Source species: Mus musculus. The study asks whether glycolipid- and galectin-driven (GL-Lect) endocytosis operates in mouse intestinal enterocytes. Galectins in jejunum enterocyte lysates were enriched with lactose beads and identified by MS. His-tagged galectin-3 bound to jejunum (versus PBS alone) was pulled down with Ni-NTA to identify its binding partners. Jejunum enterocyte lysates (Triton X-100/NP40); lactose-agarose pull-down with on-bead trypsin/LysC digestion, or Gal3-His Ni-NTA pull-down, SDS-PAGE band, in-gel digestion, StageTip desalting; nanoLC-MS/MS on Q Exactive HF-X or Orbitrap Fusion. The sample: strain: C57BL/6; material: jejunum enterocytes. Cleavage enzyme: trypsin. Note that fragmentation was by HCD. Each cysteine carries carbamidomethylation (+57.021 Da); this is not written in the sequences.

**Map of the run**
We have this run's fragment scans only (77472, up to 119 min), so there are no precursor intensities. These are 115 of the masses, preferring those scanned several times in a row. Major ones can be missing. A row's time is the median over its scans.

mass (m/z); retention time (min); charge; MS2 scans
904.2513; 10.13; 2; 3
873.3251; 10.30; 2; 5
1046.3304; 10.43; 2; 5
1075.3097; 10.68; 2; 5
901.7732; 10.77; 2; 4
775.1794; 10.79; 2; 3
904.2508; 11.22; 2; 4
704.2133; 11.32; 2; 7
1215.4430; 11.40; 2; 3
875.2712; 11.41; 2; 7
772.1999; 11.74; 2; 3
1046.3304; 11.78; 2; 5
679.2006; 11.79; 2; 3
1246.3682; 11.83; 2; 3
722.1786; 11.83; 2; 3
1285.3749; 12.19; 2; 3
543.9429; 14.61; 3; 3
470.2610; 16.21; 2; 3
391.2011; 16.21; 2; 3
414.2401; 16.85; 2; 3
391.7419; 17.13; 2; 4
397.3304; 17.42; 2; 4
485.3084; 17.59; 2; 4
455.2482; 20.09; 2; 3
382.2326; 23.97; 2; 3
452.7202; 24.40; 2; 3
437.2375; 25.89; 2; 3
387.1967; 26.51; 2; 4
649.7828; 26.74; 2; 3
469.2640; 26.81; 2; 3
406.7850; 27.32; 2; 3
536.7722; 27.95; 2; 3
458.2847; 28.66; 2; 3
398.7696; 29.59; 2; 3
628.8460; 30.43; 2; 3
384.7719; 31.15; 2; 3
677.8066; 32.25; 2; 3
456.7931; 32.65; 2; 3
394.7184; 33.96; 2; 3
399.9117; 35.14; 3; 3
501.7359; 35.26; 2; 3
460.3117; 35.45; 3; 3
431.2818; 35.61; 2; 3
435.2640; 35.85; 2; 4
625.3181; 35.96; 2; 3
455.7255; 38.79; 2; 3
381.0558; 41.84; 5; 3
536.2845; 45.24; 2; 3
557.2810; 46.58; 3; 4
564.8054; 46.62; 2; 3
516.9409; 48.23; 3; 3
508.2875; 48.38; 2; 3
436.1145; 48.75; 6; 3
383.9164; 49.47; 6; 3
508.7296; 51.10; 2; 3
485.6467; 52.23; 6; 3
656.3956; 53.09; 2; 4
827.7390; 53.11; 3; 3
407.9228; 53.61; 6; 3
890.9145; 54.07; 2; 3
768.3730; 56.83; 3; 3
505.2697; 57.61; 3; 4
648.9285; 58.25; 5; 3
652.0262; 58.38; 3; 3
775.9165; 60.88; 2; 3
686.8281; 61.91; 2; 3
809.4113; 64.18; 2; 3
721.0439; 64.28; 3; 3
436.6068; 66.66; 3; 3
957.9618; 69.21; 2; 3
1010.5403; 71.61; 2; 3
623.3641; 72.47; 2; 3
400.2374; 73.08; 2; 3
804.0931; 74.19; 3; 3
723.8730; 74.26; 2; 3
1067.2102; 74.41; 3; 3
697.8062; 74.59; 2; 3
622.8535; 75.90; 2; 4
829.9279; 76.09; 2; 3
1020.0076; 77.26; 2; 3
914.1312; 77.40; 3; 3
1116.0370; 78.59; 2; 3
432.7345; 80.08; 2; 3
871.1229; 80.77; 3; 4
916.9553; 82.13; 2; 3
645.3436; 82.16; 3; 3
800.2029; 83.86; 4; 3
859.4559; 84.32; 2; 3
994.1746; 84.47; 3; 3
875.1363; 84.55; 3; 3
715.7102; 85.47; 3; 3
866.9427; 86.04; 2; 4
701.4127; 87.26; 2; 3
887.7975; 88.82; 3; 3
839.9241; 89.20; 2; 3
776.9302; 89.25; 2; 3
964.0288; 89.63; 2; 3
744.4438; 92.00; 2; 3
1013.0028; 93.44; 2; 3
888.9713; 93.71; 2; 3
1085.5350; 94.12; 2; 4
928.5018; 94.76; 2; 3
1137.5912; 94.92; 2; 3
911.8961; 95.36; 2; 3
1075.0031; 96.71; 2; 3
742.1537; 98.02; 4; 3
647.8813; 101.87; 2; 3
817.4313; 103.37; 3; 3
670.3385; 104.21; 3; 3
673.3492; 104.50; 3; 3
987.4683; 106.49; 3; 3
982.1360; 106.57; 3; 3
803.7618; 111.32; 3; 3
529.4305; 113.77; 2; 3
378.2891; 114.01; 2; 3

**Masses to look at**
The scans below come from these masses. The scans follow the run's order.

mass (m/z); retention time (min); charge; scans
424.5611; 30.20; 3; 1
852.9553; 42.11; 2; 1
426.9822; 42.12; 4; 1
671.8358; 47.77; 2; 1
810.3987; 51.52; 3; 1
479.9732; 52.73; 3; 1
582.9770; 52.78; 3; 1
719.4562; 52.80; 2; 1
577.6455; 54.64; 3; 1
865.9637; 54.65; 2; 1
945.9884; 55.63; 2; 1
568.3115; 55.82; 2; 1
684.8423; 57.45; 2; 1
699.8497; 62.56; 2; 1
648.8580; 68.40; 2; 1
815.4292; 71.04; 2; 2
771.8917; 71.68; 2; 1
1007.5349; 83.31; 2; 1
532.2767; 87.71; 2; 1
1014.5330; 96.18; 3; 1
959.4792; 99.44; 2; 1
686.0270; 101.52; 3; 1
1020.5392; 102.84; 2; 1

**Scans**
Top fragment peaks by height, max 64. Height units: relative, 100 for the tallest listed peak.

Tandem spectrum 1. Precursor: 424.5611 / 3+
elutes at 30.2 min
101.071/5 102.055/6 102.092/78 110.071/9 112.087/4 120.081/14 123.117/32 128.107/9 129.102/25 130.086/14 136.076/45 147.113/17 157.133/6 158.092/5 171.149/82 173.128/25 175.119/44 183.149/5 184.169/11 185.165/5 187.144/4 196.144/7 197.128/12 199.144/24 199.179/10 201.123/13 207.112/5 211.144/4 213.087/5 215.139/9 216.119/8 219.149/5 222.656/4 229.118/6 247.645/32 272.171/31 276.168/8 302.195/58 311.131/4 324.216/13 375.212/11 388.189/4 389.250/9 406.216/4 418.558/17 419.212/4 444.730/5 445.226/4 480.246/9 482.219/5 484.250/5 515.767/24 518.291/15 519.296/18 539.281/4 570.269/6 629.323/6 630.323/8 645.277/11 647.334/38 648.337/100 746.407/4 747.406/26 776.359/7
What it could be:
#1 QLAALREEADR - 90%
Marked peaks: 175.119 -> y1 | 388.189 -> y6++ | 444.730 -> y7++ | 480.246 -> y8++ | 515.767 -> y9++ | 158.092 -> y1-NH3 | 101.071 -> a1 | 418.558 -> p-H2O+++ | 102.055 -> imm(E) | 112.087 -> imm(R-NH3)

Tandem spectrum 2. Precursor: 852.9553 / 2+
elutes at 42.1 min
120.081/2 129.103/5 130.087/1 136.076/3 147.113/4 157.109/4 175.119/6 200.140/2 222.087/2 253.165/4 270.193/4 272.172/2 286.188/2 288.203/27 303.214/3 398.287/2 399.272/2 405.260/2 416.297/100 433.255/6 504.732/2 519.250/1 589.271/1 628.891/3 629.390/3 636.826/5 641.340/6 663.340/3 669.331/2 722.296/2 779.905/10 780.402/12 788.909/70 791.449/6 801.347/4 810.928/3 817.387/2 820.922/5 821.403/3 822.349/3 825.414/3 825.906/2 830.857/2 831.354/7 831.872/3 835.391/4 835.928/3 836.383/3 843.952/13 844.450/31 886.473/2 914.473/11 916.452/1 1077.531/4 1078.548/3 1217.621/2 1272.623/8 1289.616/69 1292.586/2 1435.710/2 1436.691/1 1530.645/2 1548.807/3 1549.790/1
What it could be:
#1 RLYPPSAEYPDLRK - 99%
Marked peaks: 147.113 -> y1 | 303.214 -> y2 | 416.297 -> y3 | 1078.548 -> y9 | 636.826 -> y11++ | 1435.710 -> y12 | 1548.807 -> y13 | 270.193 -> b2 | 433.255 -> b3 | 914.473 -> b8 | 1077.531 -> b9 | 1289.616 -> b11 | 779.905 -> b13++ | 129.103 -> y1-H2O | 130.087 -> y1-NH3 | 286.188 -> y2-NH3 | 398.287 -> y3-H2O | 399.272 -> y3-NH3 | 253.165 -> b2-NH3 | 405.260 -> a3 | 886.473 -> a8 | 843.952 -> p-H2O++ | 844.450 -> p-NH3++ | 136.076 -> imm(Y) | 780.402 -> b13++ 13C

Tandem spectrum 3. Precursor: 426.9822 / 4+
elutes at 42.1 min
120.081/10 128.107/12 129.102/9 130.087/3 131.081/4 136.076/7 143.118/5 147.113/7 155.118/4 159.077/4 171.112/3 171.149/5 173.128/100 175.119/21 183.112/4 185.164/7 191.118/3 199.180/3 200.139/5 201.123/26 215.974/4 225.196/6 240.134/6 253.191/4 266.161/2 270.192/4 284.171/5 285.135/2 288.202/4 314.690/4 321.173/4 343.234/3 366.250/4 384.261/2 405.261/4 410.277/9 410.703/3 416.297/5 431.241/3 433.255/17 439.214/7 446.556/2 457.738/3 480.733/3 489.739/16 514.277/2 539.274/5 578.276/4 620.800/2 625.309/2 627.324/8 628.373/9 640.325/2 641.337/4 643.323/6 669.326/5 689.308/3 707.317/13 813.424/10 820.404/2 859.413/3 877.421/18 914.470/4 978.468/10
Same neutral mass as scan 2, in a different charge state and at about the same time. Recurring here: that scan's b2, b3, b8, y1 and y3.
What it could be:
#1 RLYPPSAEYPDLRK - 99%
Marked peaks: 147.113 -> y1 | 416.297 -> y3 | 266.161 -> y4++ | 628.373 -> y5 | 314.690 -> y5++ | 270.192 -> b2 | 433.255 -> b3 | 914.470 -> b8 | 457.738 -> b8++ | 539.274 -> b9++ | 129.102 -> y1-H2O | 130.087 -> y1-NH3 | 200.139 -> y3-NH3++ | 405.261 -> a3 | 136.076 -> imm(Y)
Probably mixed in: TVVTGIEM[Oxidation]FHK, charge 3, m/z 426.56; its peaks: 201.123 -> b2 | 284.171 -> y2 | 431.241 -> y3 | 578.276 -> y4 | 707.317 -> y5 | 820.404 -> y6 | 877.421 -> y7 | 978.468 -> y8

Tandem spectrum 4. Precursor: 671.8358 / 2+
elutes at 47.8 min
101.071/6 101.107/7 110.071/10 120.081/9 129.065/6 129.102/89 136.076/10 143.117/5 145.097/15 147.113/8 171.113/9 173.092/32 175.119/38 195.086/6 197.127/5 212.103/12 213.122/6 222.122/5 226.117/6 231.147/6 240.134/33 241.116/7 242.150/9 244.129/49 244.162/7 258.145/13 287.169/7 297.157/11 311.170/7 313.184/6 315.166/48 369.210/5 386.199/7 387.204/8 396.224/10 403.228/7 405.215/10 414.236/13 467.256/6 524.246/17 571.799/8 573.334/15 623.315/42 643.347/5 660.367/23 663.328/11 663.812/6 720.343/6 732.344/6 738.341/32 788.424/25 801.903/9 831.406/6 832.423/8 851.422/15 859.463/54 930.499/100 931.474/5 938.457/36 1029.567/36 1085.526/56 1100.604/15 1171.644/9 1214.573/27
What it could be:
#1 KEFSIDVGYER - 99%
Marked peaks: 175.119 -> y1 | 524.246 -> y4 | 623.315 -> y5 | 738.341 -> y6 | 851.422 -> y7 | 938.457 -> y8 | 1085.526 -> y9 | 1214.573 -> y10 | 258.145 -> b2 | 405.215 -> b3 | 240.134 -> b2-H2O | 241.116 -> b2-NH3 | 387.204 -> b3-H2O | 101.107 -> a1 | 663.328 -> p-NH3++ | 120.081 -> imm(F) | 136.076 -> imm(Y)

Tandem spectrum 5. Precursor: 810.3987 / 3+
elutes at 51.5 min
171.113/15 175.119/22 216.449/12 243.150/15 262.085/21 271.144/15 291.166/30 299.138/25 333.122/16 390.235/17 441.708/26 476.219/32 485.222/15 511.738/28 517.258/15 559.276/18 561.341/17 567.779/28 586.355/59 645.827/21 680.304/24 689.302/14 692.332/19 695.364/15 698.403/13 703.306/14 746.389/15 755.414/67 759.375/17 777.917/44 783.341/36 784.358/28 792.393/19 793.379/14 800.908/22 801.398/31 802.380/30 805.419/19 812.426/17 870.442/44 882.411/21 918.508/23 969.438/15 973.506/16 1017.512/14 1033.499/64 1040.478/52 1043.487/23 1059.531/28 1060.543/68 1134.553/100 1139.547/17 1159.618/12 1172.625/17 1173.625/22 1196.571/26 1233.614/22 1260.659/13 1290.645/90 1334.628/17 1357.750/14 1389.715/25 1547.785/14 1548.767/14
What it could be: no reliable match

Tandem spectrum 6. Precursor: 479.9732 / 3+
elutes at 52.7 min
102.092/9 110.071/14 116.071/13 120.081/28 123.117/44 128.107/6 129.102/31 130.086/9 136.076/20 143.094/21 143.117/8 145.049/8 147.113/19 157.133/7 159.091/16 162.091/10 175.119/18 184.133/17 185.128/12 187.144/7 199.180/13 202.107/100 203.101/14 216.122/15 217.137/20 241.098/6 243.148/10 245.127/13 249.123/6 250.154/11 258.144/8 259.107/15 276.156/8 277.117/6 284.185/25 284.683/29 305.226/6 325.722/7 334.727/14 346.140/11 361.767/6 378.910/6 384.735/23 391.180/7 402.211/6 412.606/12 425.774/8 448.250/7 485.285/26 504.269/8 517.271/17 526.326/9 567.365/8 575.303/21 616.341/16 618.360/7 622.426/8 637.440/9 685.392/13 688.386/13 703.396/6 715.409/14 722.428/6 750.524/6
What it could be:
#1 KKPLGLLIALDEK - 99%
Marked peaks: 147.113 -> y1 | 276.156 -> y2 | 391.180 -> y3 | 504.269 -> y4 | 575.303 -> y5 | 688.386 -> y6 | 129.102 -> b2++ | 637.440 -> b6 | 750.524 -> b7 | 130.086 -> y1-NH3 | 258.144 -> y2-H2O

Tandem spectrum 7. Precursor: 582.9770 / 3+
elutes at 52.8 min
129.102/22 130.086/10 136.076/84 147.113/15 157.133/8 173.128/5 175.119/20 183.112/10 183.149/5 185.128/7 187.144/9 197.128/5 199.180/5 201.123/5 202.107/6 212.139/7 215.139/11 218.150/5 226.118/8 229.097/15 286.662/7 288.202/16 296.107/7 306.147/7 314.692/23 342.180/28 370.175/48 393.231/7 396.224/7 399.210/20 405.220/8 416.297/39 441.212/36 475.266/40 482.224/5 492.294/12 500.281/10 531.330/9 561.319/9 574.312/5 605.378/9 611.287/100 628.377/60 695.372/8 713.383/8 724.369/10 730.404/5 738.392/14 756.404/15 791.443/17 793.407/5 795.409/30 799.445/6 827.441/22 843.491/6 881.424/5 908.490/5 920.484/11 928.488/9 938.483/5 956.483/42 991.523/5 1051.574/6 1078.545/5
Relative to scan 3, the neutral mass is about 42.01 Da heavier. Shared peaks include scan 3's y1, y3, y5 and y5++. Moved by the same mass: scan 3's b3 to 475.266, b8 to 956.483.
What it could be:
#1 [Acetyl]-RLYPPSAEYPDLRK - 75%
Marked peaks: 147.113 -> y1 | 416.297 -> y3 | 531.330 -> y4 | 628.377 -> y5 | 314.692 -> y5++ | 791.443 -> y6 | 396.224 -> y6++ | 920.484 -> y7 | 991.523 -> y8 | 1078.545 -> y9 | 475.266 -> b3 | 286.662 -> b4++ | 756.404 -> b6 | 827.441 -> b7 | 956.483 -> b8 | 129.102 -> y1-H2O | 130.086 -> y1-NH3 | 738.392 -> b6-H2O | 405.220 -> b7-H2O++ | 799.445 -> a7 | 928.488 -> a8 | 482.224 -> internal-PPSAE | 136.076 -> imm(Y)

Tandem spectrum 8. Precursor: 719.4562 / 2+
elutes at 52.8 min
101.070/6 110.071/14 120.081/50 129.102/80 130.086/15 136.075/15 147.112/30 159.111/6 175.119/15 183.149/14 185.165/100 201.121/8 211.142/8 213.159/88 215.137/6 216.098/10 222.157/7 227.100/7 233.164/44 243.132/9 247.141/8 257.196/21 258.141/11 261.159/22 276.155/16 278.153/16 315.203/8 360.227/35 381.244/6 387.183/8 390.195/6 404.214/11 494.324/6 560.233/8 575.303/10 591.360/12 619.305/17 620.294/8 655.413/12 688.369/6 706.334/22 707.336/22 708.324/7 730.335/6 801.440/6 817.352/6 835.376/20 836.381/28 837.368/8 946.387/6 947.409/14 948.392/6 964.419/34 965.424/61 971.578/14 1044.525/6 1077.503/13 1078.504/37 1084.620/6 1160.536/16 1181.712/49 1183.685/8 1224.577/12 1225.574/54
The same neutral mass as scan 6, at another charge and at about the same time. Recurring here: that scan's y1, y2 and y5.
What it could be:
#1 KKPLGLLIALDEK - 99%
Marked peaks: 147.112 -> y1 | 276.155 -> y2 | 575.303 -> y5 | 971.578 -> y9 | 1181.712 -> y11 | 591.360 -> y11++ | 655.413 -> y12++ | 257.196 -> b2 | 129.102 -> y1-H2O | 130.086 -> y1-NH3 | 258.141 -> y2-H2O
Probably mixed in: IVFLEESSQQEK, charge 2, m/z 718.87; its peaks: 213.159 -> b2 | 360.227 -> b3 | 404.214 -> y3 | 619.305 -> y5 | 706.334 -> y6 | 835.376 -> y7 | 964.419 -> y8 | 1077.503 -> y9 | 1224.577 -> y10

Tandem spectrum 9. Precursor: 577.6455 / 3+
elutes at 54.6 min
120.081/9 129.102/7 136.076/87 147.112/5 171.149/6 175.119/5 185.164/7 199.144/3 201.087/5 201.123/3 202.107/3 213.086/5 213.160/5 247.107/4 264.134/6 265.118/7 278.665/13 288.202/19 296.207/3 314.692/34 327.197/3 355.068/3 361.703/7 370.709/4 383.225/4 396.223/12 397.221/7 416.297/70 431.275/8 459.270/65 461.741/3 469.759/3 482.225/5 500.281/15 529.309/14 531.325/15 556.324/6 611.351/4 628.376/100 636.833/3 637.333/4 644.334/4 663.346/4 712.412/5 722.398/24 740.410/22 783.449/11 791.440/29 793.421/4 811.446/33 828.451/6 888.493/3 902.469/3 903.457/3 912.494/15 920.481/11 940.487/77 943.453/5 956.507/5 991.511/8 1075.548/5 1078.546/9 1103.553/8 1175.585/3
Relative to scan 3, the neutral mass is about 26.01 Da heavier. Shared peaks include scan 3's y1, y3, y5 and y5++. Shifted by that mass: that scan's b2 to 296.207, b3 to 459.270, b8 to 940.487.
What it could be:
#1 [Delta:H(2)C(2)]-RLYPPSAEYPDLRK - 75%
Marked peaks: 147.112 -> y1 | 416.297 -> y3 | 531.325 -> y4 | 628.376 -> y5 | 314.692 -> y5++ | 791.440 -> y6 | 396.223 -> y6++ | 920.481 -> y7 | 991.511 -> y8 | 1078.546 -> y9 | 636.833 -> y11++ | 296.207 -> b2 | 459.270 -> b3 | 556.324 -> b4 | 278.665 -> b4++ | 740.410 -> b6 | 370.709 -> b6++ | 811.446 -> b7 | 940.487 -> b8 | 1103.553 -> b9 | 129.102 -> y1-H2O | 611.351 -> y5-NH3 | 902.469 -> y7-H2O | 903.457 -> y7-NH3 | 722.398 -> b6-H2O | 361.703 -> b6-H2O++ | 397.221 -> b7-H2O++ | 461.741 -> b8-H2O++ | 431.275 -> a3 | 712.412 -> a6 | 783.449 -> a7 | 912.494 -> a8 | 1075.548 -> a9 | 201.087 -> internal-AE | 213.086 -> internal-PD | 482.225 -> internal-PPSAE | 136.076 -> imm(Y) | 637.333 -> y11++ 13C

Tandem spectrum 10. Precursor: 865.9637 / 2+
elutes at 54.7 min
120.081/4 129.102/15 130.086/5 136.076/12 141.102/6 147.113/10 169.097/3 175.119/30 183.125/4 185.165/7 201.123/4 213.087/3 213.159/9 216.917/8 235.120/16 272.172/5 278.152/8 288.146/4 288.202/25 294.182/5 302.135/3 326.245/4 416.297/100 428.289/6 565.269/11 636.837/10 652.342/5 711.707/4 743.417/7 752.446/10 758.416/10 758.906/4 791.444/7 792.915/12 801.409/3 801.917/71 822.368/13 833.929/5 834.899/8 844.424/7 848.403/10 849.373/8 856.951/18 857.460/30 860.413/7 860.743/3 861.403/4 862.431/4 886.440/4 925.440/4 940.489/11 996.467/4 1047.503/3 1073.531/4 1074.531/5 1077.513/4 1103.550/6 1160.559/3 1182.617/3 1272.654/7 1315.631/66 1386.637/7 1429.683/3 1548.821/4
What it could be:
#1 [Delta:H(2)C(2)]-RLYPPSAEYPDLRK - 40%
Marked peaks: 147.113 -> y1 | 416.297 -> y3 | 791.444 -> y6 | 1272.654 -> y11 | 636.837 -> y11++ | 1548.821 -> y13 | 183.125 -> b1 | 940.489 -> b8 | 1103.550 -> b9 | 1315.631 -> b11 | 792.915 -> b13++ | 129.102 -> y1-H2O | 130.086 -> y1-NH3 | 856.951 -> p-H2O++ | 857.460 -> p-NH3++ | 213.087 -> internal-PD | 136.076 -> imm(Y)

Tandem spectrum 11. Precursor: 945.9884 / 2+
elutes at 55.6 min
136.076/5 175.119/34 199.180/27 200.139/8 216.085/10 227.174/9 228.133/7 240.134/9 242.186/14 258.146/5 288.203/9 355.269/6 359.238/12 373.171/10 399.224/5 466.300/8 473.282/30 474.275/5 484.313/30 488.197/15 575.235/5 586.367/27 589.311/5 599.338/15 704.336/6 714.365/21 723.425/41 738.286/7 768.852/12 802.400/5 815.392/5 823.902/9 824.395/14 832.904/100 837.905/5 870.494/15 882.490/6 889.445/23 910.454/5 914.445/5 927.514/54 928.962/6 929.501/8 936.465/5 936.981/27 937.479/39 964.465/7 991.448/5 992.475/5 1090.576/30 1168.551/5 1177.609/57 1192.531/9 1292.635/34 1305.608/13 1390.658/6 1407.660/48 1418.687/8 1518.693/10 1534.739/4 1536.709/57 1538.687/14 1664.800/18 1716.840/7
What it could be:
#1 LLKEDDSYGFHLNAIR - 99%
Marked peaks: 175.119 -> y1 | 288.203 -> y2 | 359.238 -> y3 | 473.282 -> y4 | 586.367 -> y5 | 723.425 -> y6 | 870.494 -> y7 | 927.514 -> y8 | 1090.576 -> y9 | 1177.609 -> y10 | 589.311 -> y10++ | 1292.635 -> y11 | 1407.660 -> y12 | 704.336 -> y12++ | 1536.709 -> y13 | 768.852 -> y13++ | 1664.800 -> y14 | 832.904 -> y14++ | 889.445 -> y15++ | 227.174 -> b2 | 355.269 -> b3 | 484.313 -> b4 | 599.338 -> b5 | 714.365 -> b6 | 964.465 -> b8 | 1168.551 -> b10 | 1305.608 -> b11 | 1418.687 -> b12 | 1518.693 -> y13-H2O | 823.902 -> y14-H2O++ | 824.395 -> y14-NH3++ | 466.300 -> b4-H2O | 199.180 -> a2 | 936.465 -> a8 | 936.981 -> p-H2O++ | 937.479 -> p-NH3++ | 200.139 -> internal-LN-CO | 228.133 -> internal-LN | 240.134 -> internal-KE-H2O | 242.186 -> internal-LK | 258.146 -> internal-KE | 373.171 -> internal-KED | 488.197 -> internal-KEDD | 136.076 -> imm(Y)

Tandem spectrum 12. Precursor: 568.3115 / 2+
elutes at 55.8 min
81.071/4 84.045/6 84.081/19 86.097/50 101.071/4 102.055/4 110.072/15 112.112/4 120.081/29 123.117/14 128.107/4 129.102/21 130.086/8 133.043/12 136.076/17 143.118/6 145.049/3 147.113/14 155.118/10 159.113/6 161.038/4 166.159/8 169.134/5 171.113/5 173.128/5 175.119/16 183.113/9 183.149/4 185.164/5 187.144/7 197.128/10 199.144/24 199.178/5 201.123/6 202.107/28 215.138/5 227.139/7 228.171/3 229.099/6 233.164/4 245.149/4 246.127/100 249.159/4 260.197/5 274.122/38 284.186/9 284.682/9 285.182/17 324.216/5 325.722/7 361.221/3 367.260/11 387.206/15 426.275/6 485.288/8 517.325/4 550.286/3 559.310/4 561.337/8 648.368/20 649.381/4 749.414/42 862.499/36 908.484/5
What it could be:
#1 CLLTSSLSVR - 99%
Marked peaks: 175.119 -> y1 | 361.221 -> y3 | 561.337 -> y5 | 648.368 -> y6 | 749.414 -> y7 | 862.499 -> y8 | 274.122 -> b2 | 387.206 -> b3 | 133.043 -> a1 | 246.127 -> a2 | 559.310 -> p-H2O++ | 173.128 -> internal-SL-CO | 183.113 -> internal-SL-H2O | 187.144 -> internal-LT-CO | 197.128 -> internal-LT-H2O | 201.123 -> internal-SL | 215.138 -> internal-LT | 86.097 -> imm(L/I)

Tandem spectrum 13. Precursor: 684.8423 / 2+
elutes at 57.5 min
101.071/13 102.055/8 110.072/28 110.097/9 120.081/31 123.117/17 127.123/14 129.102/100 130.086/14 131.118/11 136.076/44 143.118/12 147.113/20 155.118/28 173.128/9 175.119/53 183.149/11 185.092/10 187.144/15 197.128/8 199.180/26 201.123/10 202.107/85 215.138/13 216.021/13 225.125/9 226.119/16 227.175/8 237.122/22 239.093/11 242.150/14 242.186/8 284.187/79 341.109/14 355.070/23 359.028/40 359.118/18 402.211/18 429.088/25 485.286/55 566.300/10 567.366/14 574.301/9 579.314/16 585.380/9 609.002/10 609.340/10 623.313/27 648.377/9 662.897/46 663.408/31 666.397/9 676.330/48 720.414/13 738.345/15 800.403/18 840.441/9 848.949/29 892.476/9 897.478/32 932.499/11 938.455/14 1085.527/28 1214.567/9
Compared with scan 4, this peptide measures about 26.01 Da heavier. Shared peaks include that scan's y1, y5, y6, y8, y9 and y10.
What it could be:
#1 [Delta:H(2)C(2)]-KEFSIDVGYER - 70%
Marked peaks: 175.119 -> y1 | 623.313 -> y5 | 738.345 -> y6 | 938.455 -> y8 | 1085.527 -> y9 | 1214.567 -> y10 | 155.118 -> b1 | 127.123 -> a1 | 676.330 -> p-NH3++ | 102.055 -> imm(E) | 120.081 -> imm(F) | 136.076 -> imm(Y)

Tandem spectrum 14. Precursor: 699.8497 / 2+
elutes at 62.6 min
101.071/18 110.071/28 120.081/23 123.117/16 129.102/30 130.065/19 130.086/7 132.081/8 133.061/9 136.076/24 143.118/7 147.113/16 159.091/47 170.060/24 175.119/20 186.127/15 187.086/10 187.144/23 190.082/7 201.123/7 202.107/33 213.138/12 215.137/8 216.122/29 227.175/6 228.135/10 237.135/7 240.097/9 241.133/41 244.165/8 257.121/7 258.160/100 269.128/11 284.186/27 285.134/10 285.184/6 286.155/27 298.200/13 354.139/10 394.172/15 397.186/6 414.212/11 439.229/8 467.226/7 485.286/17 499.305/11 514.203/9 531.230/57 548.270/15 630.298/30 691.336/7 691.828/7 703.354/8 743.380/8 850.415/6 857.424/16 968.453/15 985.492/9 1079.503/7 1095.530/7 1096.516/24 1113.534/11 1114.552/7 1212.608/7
What it could be:
#1 WVQQNIVHFGGN - 99%
Marked peaks: 133.061 -> y1 | 190.082 -> y2 | 394.172 -> y4 | 531.230 -> y5 | 630.298 -> y6 | 743.380 -> y7 | 857.424 -> y8 | 985.492 -> y9 | 1113.534 -> y10 | 1212.608 -> y11 | 286.155 -> b2 | 414.212 -> b3 | 514.203 -> y5-NH3 | 968.453 -> y9-NH3 | 1096.516 -> y10-NH3 | 397.186 -> b3-NH3 | 258.160 -> a2 | 691.336 -> p-NH3++ | 228.135 -> internal-VQ | 237.135 -> internal-VH | 285.134 -> internal-HF | 101.071 -> imm(Q) | 110.071 -> imm(H) | 120.081 -> imm(F) | 159.091 -> imm(W)

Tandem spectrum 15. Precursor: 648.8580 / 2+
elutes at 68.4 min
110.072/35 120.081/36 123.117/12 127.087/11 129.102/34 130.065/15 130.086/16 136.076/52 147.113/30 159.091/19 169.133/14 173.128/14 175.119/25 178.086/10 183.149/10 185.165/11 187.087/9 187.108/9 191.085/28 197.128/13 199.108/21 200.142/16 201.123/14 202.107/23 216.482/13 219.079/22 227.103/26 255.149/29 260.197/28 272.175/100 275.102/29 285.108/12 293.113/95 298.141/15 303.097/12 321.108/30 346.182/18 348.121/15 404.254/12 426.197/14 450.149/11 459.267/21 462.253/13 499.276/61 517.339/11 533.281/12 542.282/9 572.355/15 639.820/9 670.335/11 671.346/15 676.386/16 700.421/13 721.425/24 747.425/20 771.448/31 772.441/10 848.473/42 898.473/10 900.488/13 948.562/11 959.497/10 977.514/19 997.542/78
What it could be:
#1 WIPEAQILGGGR - 99%
Marked peaks: 175.119 -> y1 | 346.182 -> y4 | 459.267 -> y5 | 572.355 -> y6 | 771.448 -> y8 | 900.488 -> y9 | 997.542 -> y10 | 499.276 -> y10++ | 272.175 -> a2 | 298.141 -> internal-PEA | 426.197 -> internal-PEAQ | 159.091 -> imm(W)

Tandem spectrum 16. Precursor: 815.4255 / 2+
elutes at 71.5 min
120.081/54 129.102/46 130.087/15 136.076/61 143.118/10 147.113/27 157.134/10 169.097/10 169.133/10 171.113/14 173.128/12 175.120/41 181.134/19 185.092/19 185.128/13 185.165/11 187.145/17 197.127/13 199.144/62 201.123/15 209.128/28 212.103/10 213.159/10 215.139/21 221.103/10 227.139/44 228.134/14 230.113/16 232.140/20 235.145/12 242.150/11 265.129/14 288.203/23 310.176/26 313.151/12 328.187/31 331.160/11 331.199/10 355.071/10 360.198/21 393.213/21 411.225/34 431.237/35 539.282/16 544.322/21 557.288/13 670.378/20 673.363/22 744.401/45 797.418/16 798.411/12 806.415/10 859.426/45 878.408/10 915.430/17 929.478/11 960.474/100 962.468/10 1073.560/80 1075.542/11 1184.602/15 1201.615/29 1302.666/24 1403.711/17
What it could be:
#1 [Acetyl]-ALTTQLTDAELAQGR - 80%
Marked peaks: 175.120 -> y1 | 232.140 -> y2 | 360.198 -> y3 | 431.237 -> y4 | 544.322 -> y5 | 673.363 -> y6 | 744.401 -> y7 | 859.426 -> y8 | 960.474 -> y9 | 1073.560 -> y10 | 1201.615 -> y11 | 1302.666 -> y12 | 1403.711 -> y13 | 227.139 -> b2 | 328.187 -> b3 | 557.288 -> b5 | 670.378 -> b6 | 209.128 -> b2-H2O | 310.176 -> b3-H2O | 411.225 -> b4-H2O | 539.282 -> b5-H2O | 199.144 -> a2 | 806.415 -> p-H2O++ | 157.134 -> internal-LA-CO | 185.128 -> internal-LA | 187.145 -> internal-LT-CO | 197.127 -> internal-LT-H2O | 212.103 -> internal-TQ-H2O | 215.139 -> internal-LT | 230.113 -> internal-TQ | 242.150 -> internal-QL | 313.151 -> internal-TTQ-H2O | 331.160 -> internal-TTQ

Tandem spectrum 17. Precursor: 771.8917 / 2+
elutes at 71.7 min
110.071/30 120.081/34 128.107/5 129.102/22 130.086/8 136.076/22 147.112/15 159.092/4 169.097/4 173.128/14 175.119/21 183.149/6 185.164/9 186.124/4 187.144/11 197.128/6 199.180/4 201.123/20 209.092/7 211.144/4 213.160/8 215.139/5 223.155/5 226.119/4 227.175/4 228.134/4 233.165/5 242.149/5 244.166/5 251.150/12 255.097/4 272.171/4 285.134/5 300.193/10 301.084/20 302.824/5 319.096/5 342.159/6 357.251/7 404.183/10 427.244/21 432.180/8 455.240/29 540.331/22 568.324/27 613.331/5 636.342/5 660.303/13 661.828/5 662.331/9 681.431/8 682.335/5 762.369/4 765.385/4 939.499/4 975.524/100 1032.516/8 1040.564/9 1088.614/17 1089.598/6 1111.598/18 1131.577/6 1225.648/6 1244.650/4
What it could be:
#1 [Acetyl]-M[Oxidation]EIATEEPLNPIK - 80%
Marked peaks: 147.112 -> y1 | 357.251 -> y3 | 681.431 -> y6 | 1040.564 -> y9 | 1111.598 -> y10 | 319.096 -> b2 | 432.180 -> b3 | 129.102 -> y1-H2O | 130.086 -> y1-NH3 | 255.097 -> b2-CH4SO | 301.084 -> b2-H2O | 404.183 -> a3

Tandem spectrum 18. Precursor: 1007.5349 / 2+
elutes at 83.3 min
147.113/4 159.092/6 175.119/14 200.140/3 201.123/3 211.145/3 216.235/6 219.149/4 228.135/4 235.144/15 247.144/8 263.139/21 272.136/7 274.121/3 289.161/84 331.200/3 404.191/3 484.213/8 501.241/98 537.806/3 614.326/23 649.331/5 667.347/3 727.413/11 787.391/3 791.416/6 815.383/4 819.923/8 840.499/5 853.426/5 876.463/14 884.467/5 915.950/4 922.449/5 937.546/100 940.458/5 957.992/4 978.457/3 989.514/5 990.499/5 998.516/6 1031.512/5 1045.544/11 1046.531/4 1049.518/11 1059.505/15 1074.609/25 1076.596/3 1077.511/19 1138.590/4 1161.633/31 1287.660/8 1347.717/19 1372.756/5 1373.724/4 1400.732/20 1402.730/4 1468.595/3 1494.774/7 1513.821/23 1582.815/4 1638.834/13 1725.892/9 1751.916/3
What it could be:
#1 VYIGSFWSHPLLIPDNR - 99%
Marked peaks: 175.119 -> y1 | 289.161 -> y2 | 404.191 -> y3 | 501.241 -> y4 | 614.326 -> y5 | 727.413 -> y6 | 840.499 -> y7 | 937.546 -> y8 | 1074.609 -> y9 | 537.806 -> y9++ | 1161.633 -> y10 | 1347.717 -> y11 | 1494.774 -> y12 | 791.416 -> y13++ | 1638.834 -> y14 | 819.923 -> y14++ | 1751.916 -> y15 | 876.463 -> y15++ | 957.992 -> y16++ | 263.139 -> b2 | 667.347 -> b6 | 853.426 -> b7 | 940.458 -> b8 | 1077.511 -> b9 | 1287.660 -> b11 | 1400.732 -> b12 | 1513.821 -> b13 | 1725.892 -> b15 | 272.136 -> y2-NH3 | 484.213 -> y4-NH3 | 649.331 -> b6-H2O | 922.449 -> b8-H2O | 1059.505 -> b9-H2O | 235.144 -> a2 | 1049.518 -> a9 | 998.516 -> p-H2O++ | 211.145 -> internal-PL | 274.121 -> internal-WS | 159.092 -> imm(W)

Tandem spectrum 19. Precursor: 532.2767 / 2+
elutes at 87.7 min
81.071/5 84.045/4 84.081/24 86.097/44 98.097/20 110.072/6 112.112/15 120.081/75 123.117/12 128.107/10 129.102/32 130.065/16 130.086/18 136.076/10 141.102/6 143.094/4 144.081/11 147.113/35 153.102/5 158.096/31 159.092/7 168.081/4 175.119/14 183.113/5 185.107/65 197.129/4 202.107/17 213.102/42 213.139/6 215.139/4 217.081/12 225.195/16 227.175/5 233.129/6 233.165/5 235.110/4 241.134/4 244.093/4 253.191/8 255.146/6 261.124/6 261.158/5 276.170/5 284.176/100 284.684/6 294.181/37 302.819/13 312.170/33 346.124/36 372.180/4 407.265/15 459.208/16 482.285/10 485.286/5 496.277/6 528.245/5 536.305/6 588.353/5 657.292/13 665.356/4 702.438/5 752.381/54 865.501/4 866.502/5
What it could be:
#1 [Delta:H(2)C(2)]-VWSEELFK - 85%
Marked peaks: 147.113 -> y1 | 294.181 -> y2 | 407.265 -> y3 | 536.305 -> y4 | 665.356 -> y5 | 752.381 -> y6 | 312.170 -> b2 | 528.245 -> b4 | 657.292 -> b5 | 129.102 -> y1-H2O | 130.086 -> y1-NH3 | 276.170 -> y2-H2O | 98.097 -> a1 | 284.176 -> a2 | 217.081 -> internal-SE | 233.165 -> internal-LF-CO | 261.158 -> internal-LF | 346.124 -> internal-SEE | 459.208 -> internal-SEEL | 84.045 -> imm(E-H2O) | 84.081 -> imm(K-NH3) | 86.097 -> imm(L/I) | 120.081 -> imm(F) | 159.092 -> imm(W)

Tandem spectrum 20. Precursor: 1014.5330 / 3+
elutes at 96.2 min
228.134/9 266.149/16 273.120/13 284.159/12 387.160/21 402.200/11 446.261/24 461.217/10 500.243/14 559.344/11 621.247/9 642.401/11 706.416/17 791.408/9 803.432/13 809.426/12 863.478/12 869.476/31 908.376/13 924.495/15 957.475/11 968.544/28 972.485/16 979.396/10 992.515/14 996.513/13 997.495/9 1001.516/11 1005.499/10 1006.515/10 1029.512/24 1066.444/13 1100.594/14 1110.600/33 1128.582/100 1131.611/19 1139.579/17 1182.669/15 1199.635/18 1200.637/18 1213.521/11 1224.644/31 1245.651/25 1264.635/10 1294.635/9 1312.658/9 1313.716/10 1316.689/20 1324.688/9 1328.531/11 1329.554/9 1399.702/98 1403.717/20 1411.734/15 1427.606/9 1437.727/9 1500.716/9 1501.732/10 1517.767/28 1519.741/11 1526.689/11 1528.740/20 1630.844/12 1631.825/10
What it could be:
#1 GFPVAHSIYGVPSVINSANYVYFLGLEK - 99%
Marked peaks: 446.261 -> y4 | 559.344 -> y5 | 706.416 -> y6 | 869.476 -> y7 | 968.544 -> y8 | 1131.611 -> y9 | 1245.651 -> y10 | 1316.689 -> y11 | 1403.717 -> y12 | 1517.767 -> y13 | 1630.844 -> y14 | 809.426 -> b8 | 972.485 -> b9 | 1029.512 -> b10 | 1128.582 -> b11 | 1312.658 -> b13 | 1411.734 -> b14 | 1001.516 -> a10 | 1100.594 -> a11 | 266.149 -> internal-VPS-H2O | 273.120 -> internal-NSA | 284.159 -> internal-VPS | 387.160 -> internal-NSAN
Probably mixed in: EAFQEALAAAGDKLVVVDFSATWCGPCK, charge 3, m/z 1014.16; its peaks: 461.217 -> y4 | 621.247 -> y5 | 908.376 -> y7 | 1066.444 -> y9 | 1328.531 -> y11 | 1427.606 -> y12

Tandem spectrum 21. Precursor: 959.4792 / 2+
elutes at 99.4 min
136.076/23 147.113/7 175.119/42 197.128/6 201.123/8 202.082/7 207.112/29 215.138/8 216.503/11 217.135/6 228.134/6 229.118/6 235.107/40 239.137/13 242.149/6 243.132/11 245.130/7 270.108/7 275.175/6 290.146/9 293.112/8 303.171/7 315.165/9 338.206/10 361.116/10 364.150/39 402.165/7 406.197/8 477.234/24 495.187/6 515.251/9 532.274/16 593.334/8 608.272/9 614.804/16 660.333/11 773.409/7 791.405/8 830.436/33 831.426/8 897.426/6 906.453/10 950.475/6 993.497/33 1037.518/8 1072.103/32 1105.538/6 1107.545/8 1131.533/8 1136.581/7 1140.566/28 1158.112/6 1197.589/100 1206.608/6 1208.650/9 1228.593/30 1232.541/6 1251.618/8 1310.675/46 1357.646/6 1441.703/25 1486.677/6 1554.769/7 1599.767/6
What it could be:
#1 AYELMLGFYGIQLEDR - 99%
Marked peaks: 175.119 -> y1 | 290.146 -> y2 | 532.274 -> y4 | 660.333 -> y5 | 773.409 -> y6 | 830.436 -> y7 | 993.497 -> y8 | 1140.566 -> y9 | 1197.589 -> y10 | 1310.675 -> y11 | 1441.703 -> y12 | 235.107 -> b2 | 364.150 -> b3 | 477.234 -> b4 | 608.272 -> b5 | 402.165 -> y3-NH3 | 515.251 -> y4-NH3 | 207.112 -> a2 | 950.475 -> p-H2O++ | 215.138 -> internal-EL-CO | 217.135 -> internal-LM-CO | 242.149 -> internal-IQ | 243.132 -> internal-EL | 245.130 -> internal-LM | 293.112 -> internal-YE | 406.197 -> internal-YEL | 136.076 -> imm(Y)

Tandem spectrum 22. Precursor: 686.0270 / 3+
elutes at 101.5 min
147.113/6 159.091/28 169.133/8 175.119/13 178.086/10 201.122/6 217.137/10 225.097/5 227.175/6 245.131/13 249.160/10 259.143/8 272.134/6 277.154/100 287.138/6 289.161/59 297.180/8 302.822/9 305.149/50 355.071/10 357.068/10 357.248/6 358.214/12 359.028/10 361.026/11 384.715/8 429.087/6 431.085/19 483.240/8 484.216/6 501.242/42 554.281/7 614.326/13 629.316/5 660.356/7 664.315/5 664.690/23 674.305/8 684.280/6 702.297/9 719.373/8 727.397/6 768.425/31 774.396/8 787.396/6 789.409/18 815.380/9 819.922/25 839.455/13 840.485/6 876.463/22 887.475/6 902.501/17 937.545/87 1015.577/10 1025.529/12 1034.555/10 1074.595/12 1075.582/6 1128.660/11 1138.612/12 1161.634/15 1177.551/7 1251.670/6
Against scan 18, this peptide measures about 42.00 Da heavier. Shared peaks include scan 18's y4, y5, y7, y8, y9, y10, y14++ and y15++. Shifted by that mass: that scan's b2 to 305.149.
What it could be:
#1 [Acetyl]-VYIGSFWSHPLLIPDNR - 85%
Marked peaks: 175.119 -> y1 | 289.161 -> y2 | 501.242 -> y4 | 614.326 -> y5 | 840.485 -> y7 | 937.545 -> y8 | 1074.595 -> y9 | 1161.634 -> y10 | 819.922 -> y14++ | 876.463 -> y15++ | 305.149 -> b2 | 272.134 -> y2-NH3 | 484.216 -> y4-NH3 | 287.138 -> b2-H2O | 277.154 -> a2 | 225.097 -> internal-SH | 227.175 -> internal-LL | 159.091 -> imm(W)

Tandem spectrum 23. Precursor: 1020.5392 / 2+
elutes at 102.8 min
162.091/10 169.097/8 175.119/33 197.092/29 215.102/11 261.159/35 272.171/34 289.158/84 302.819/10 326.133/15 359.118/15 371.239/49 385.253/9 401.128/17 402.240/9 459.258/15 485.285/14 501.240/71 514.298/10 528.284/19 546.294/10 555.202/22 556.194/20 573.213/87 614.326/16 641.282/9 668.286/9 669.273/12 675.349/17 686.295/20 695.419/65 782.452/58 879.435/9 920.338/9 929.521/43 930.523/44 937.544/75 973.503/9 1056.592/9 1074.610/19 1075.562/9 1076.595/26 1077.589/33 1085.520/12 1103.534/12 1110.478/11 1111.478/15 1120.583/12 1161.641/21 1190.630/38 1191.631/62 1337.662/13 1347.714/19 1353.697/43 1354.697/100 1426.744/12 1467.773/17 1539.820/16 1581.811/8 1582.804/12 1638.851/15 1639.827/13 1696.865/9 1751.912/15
Against scan 18, this peptide measures about 26.01 Da heavier. The peaks in common include that scan's y1, y4, y5, y8, y9, y10, y11 and y14. Shifted by that mass: scan 18's b7 to 879.435, b9 to 1103.534, b12 to 1426.744, b13 to 1539.820, b15 to 1751.912.
What it could be:
#1 [Delta:H(2)C(2)]-VYIGSFWSHPLLIPDNR - 75%
Marked peaks: 175.119 -> y1 | 501.240 -> y4 | 614.326 -> y5 | 937.544 -> y8 | 1074.610 -> y9 | 1161.641 -> y10 | 1347.714 -> y11 | 1581.811 -> y13 | 1638.851 -> y14 | 289.158 -> b2 | 402.240 -> b3 | 459.258 -> b4 | 546.294 -> b5 | 879.435 -> b7 | 1103.534 -> b9 | 1426.744 -> b12 | 1539.820 -> b13 | 1751.912 -> b15 | 1056.592 -> y9-H2O | 528.284 -> b5-H2O | 675.349 -> b6-H2O | 1085.520 -> b9-H2O | 261.159 -> a2 | 1582.804 -> y13 13C

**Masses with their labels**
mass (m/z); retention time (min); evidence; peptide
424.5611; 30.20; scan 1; QLAALREEADR
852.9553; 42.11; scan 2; RLYPPSAEYPDLRK
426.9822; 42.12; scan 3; RLYPPSAEYPDLRK
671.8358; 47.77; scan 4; KEFSIDVGYER
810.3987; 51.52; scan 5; unlabelled
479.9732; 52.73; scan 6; KKPLGLLIALDEK
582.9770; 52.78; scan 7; [Acetyl]-RLYPPSAEYPDLRK (uncertain)
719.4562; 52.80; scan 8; KKPLGLLIALDEK
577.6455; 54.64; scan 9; [Delta:H(2)C(2)]-RLYPPSAEYPDLRK (uncertain)
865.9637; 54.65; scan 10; [Delta:H(2)C(2)]-RLYPPSAEYPDLRK (only a guess)
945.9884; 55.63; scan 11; LLKEDDSYGFHLNAIR
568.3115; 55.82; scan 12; CLLTSSLSVR
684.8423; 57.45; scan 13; [Delta:H(2)C(2)]-KEFSIDVGYER (uncertain)
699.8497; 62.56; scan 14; WVQQNIVHFGGN
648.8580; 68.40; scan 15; WIPEAQILGGGR
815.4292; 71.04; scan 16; [Acetyl]-ALTTQLTDAELAQGR (uncertain)
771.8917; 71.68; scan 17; [Acetyl]-M[Oxidation]EIATEEPLNPIK (uncertain)
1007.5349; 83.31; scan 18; VYIGSFWSHPLLIPDNR
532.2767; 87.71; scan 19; [Delta:H(2)C(2)]-VWSEELFK
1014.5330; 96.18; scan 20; GFPVAHSIYGVPSVINSANYVYFLGLEK
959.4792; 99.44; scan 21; AYELMLGFYGIQLEDR
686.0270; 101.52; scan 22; [Acetyl]-VYIGSFWSHPLLIPDNR
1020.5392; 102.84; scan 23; [Delta:H(2)C(2)]-VYIGSFWSHPLLIPDNR (uncertain)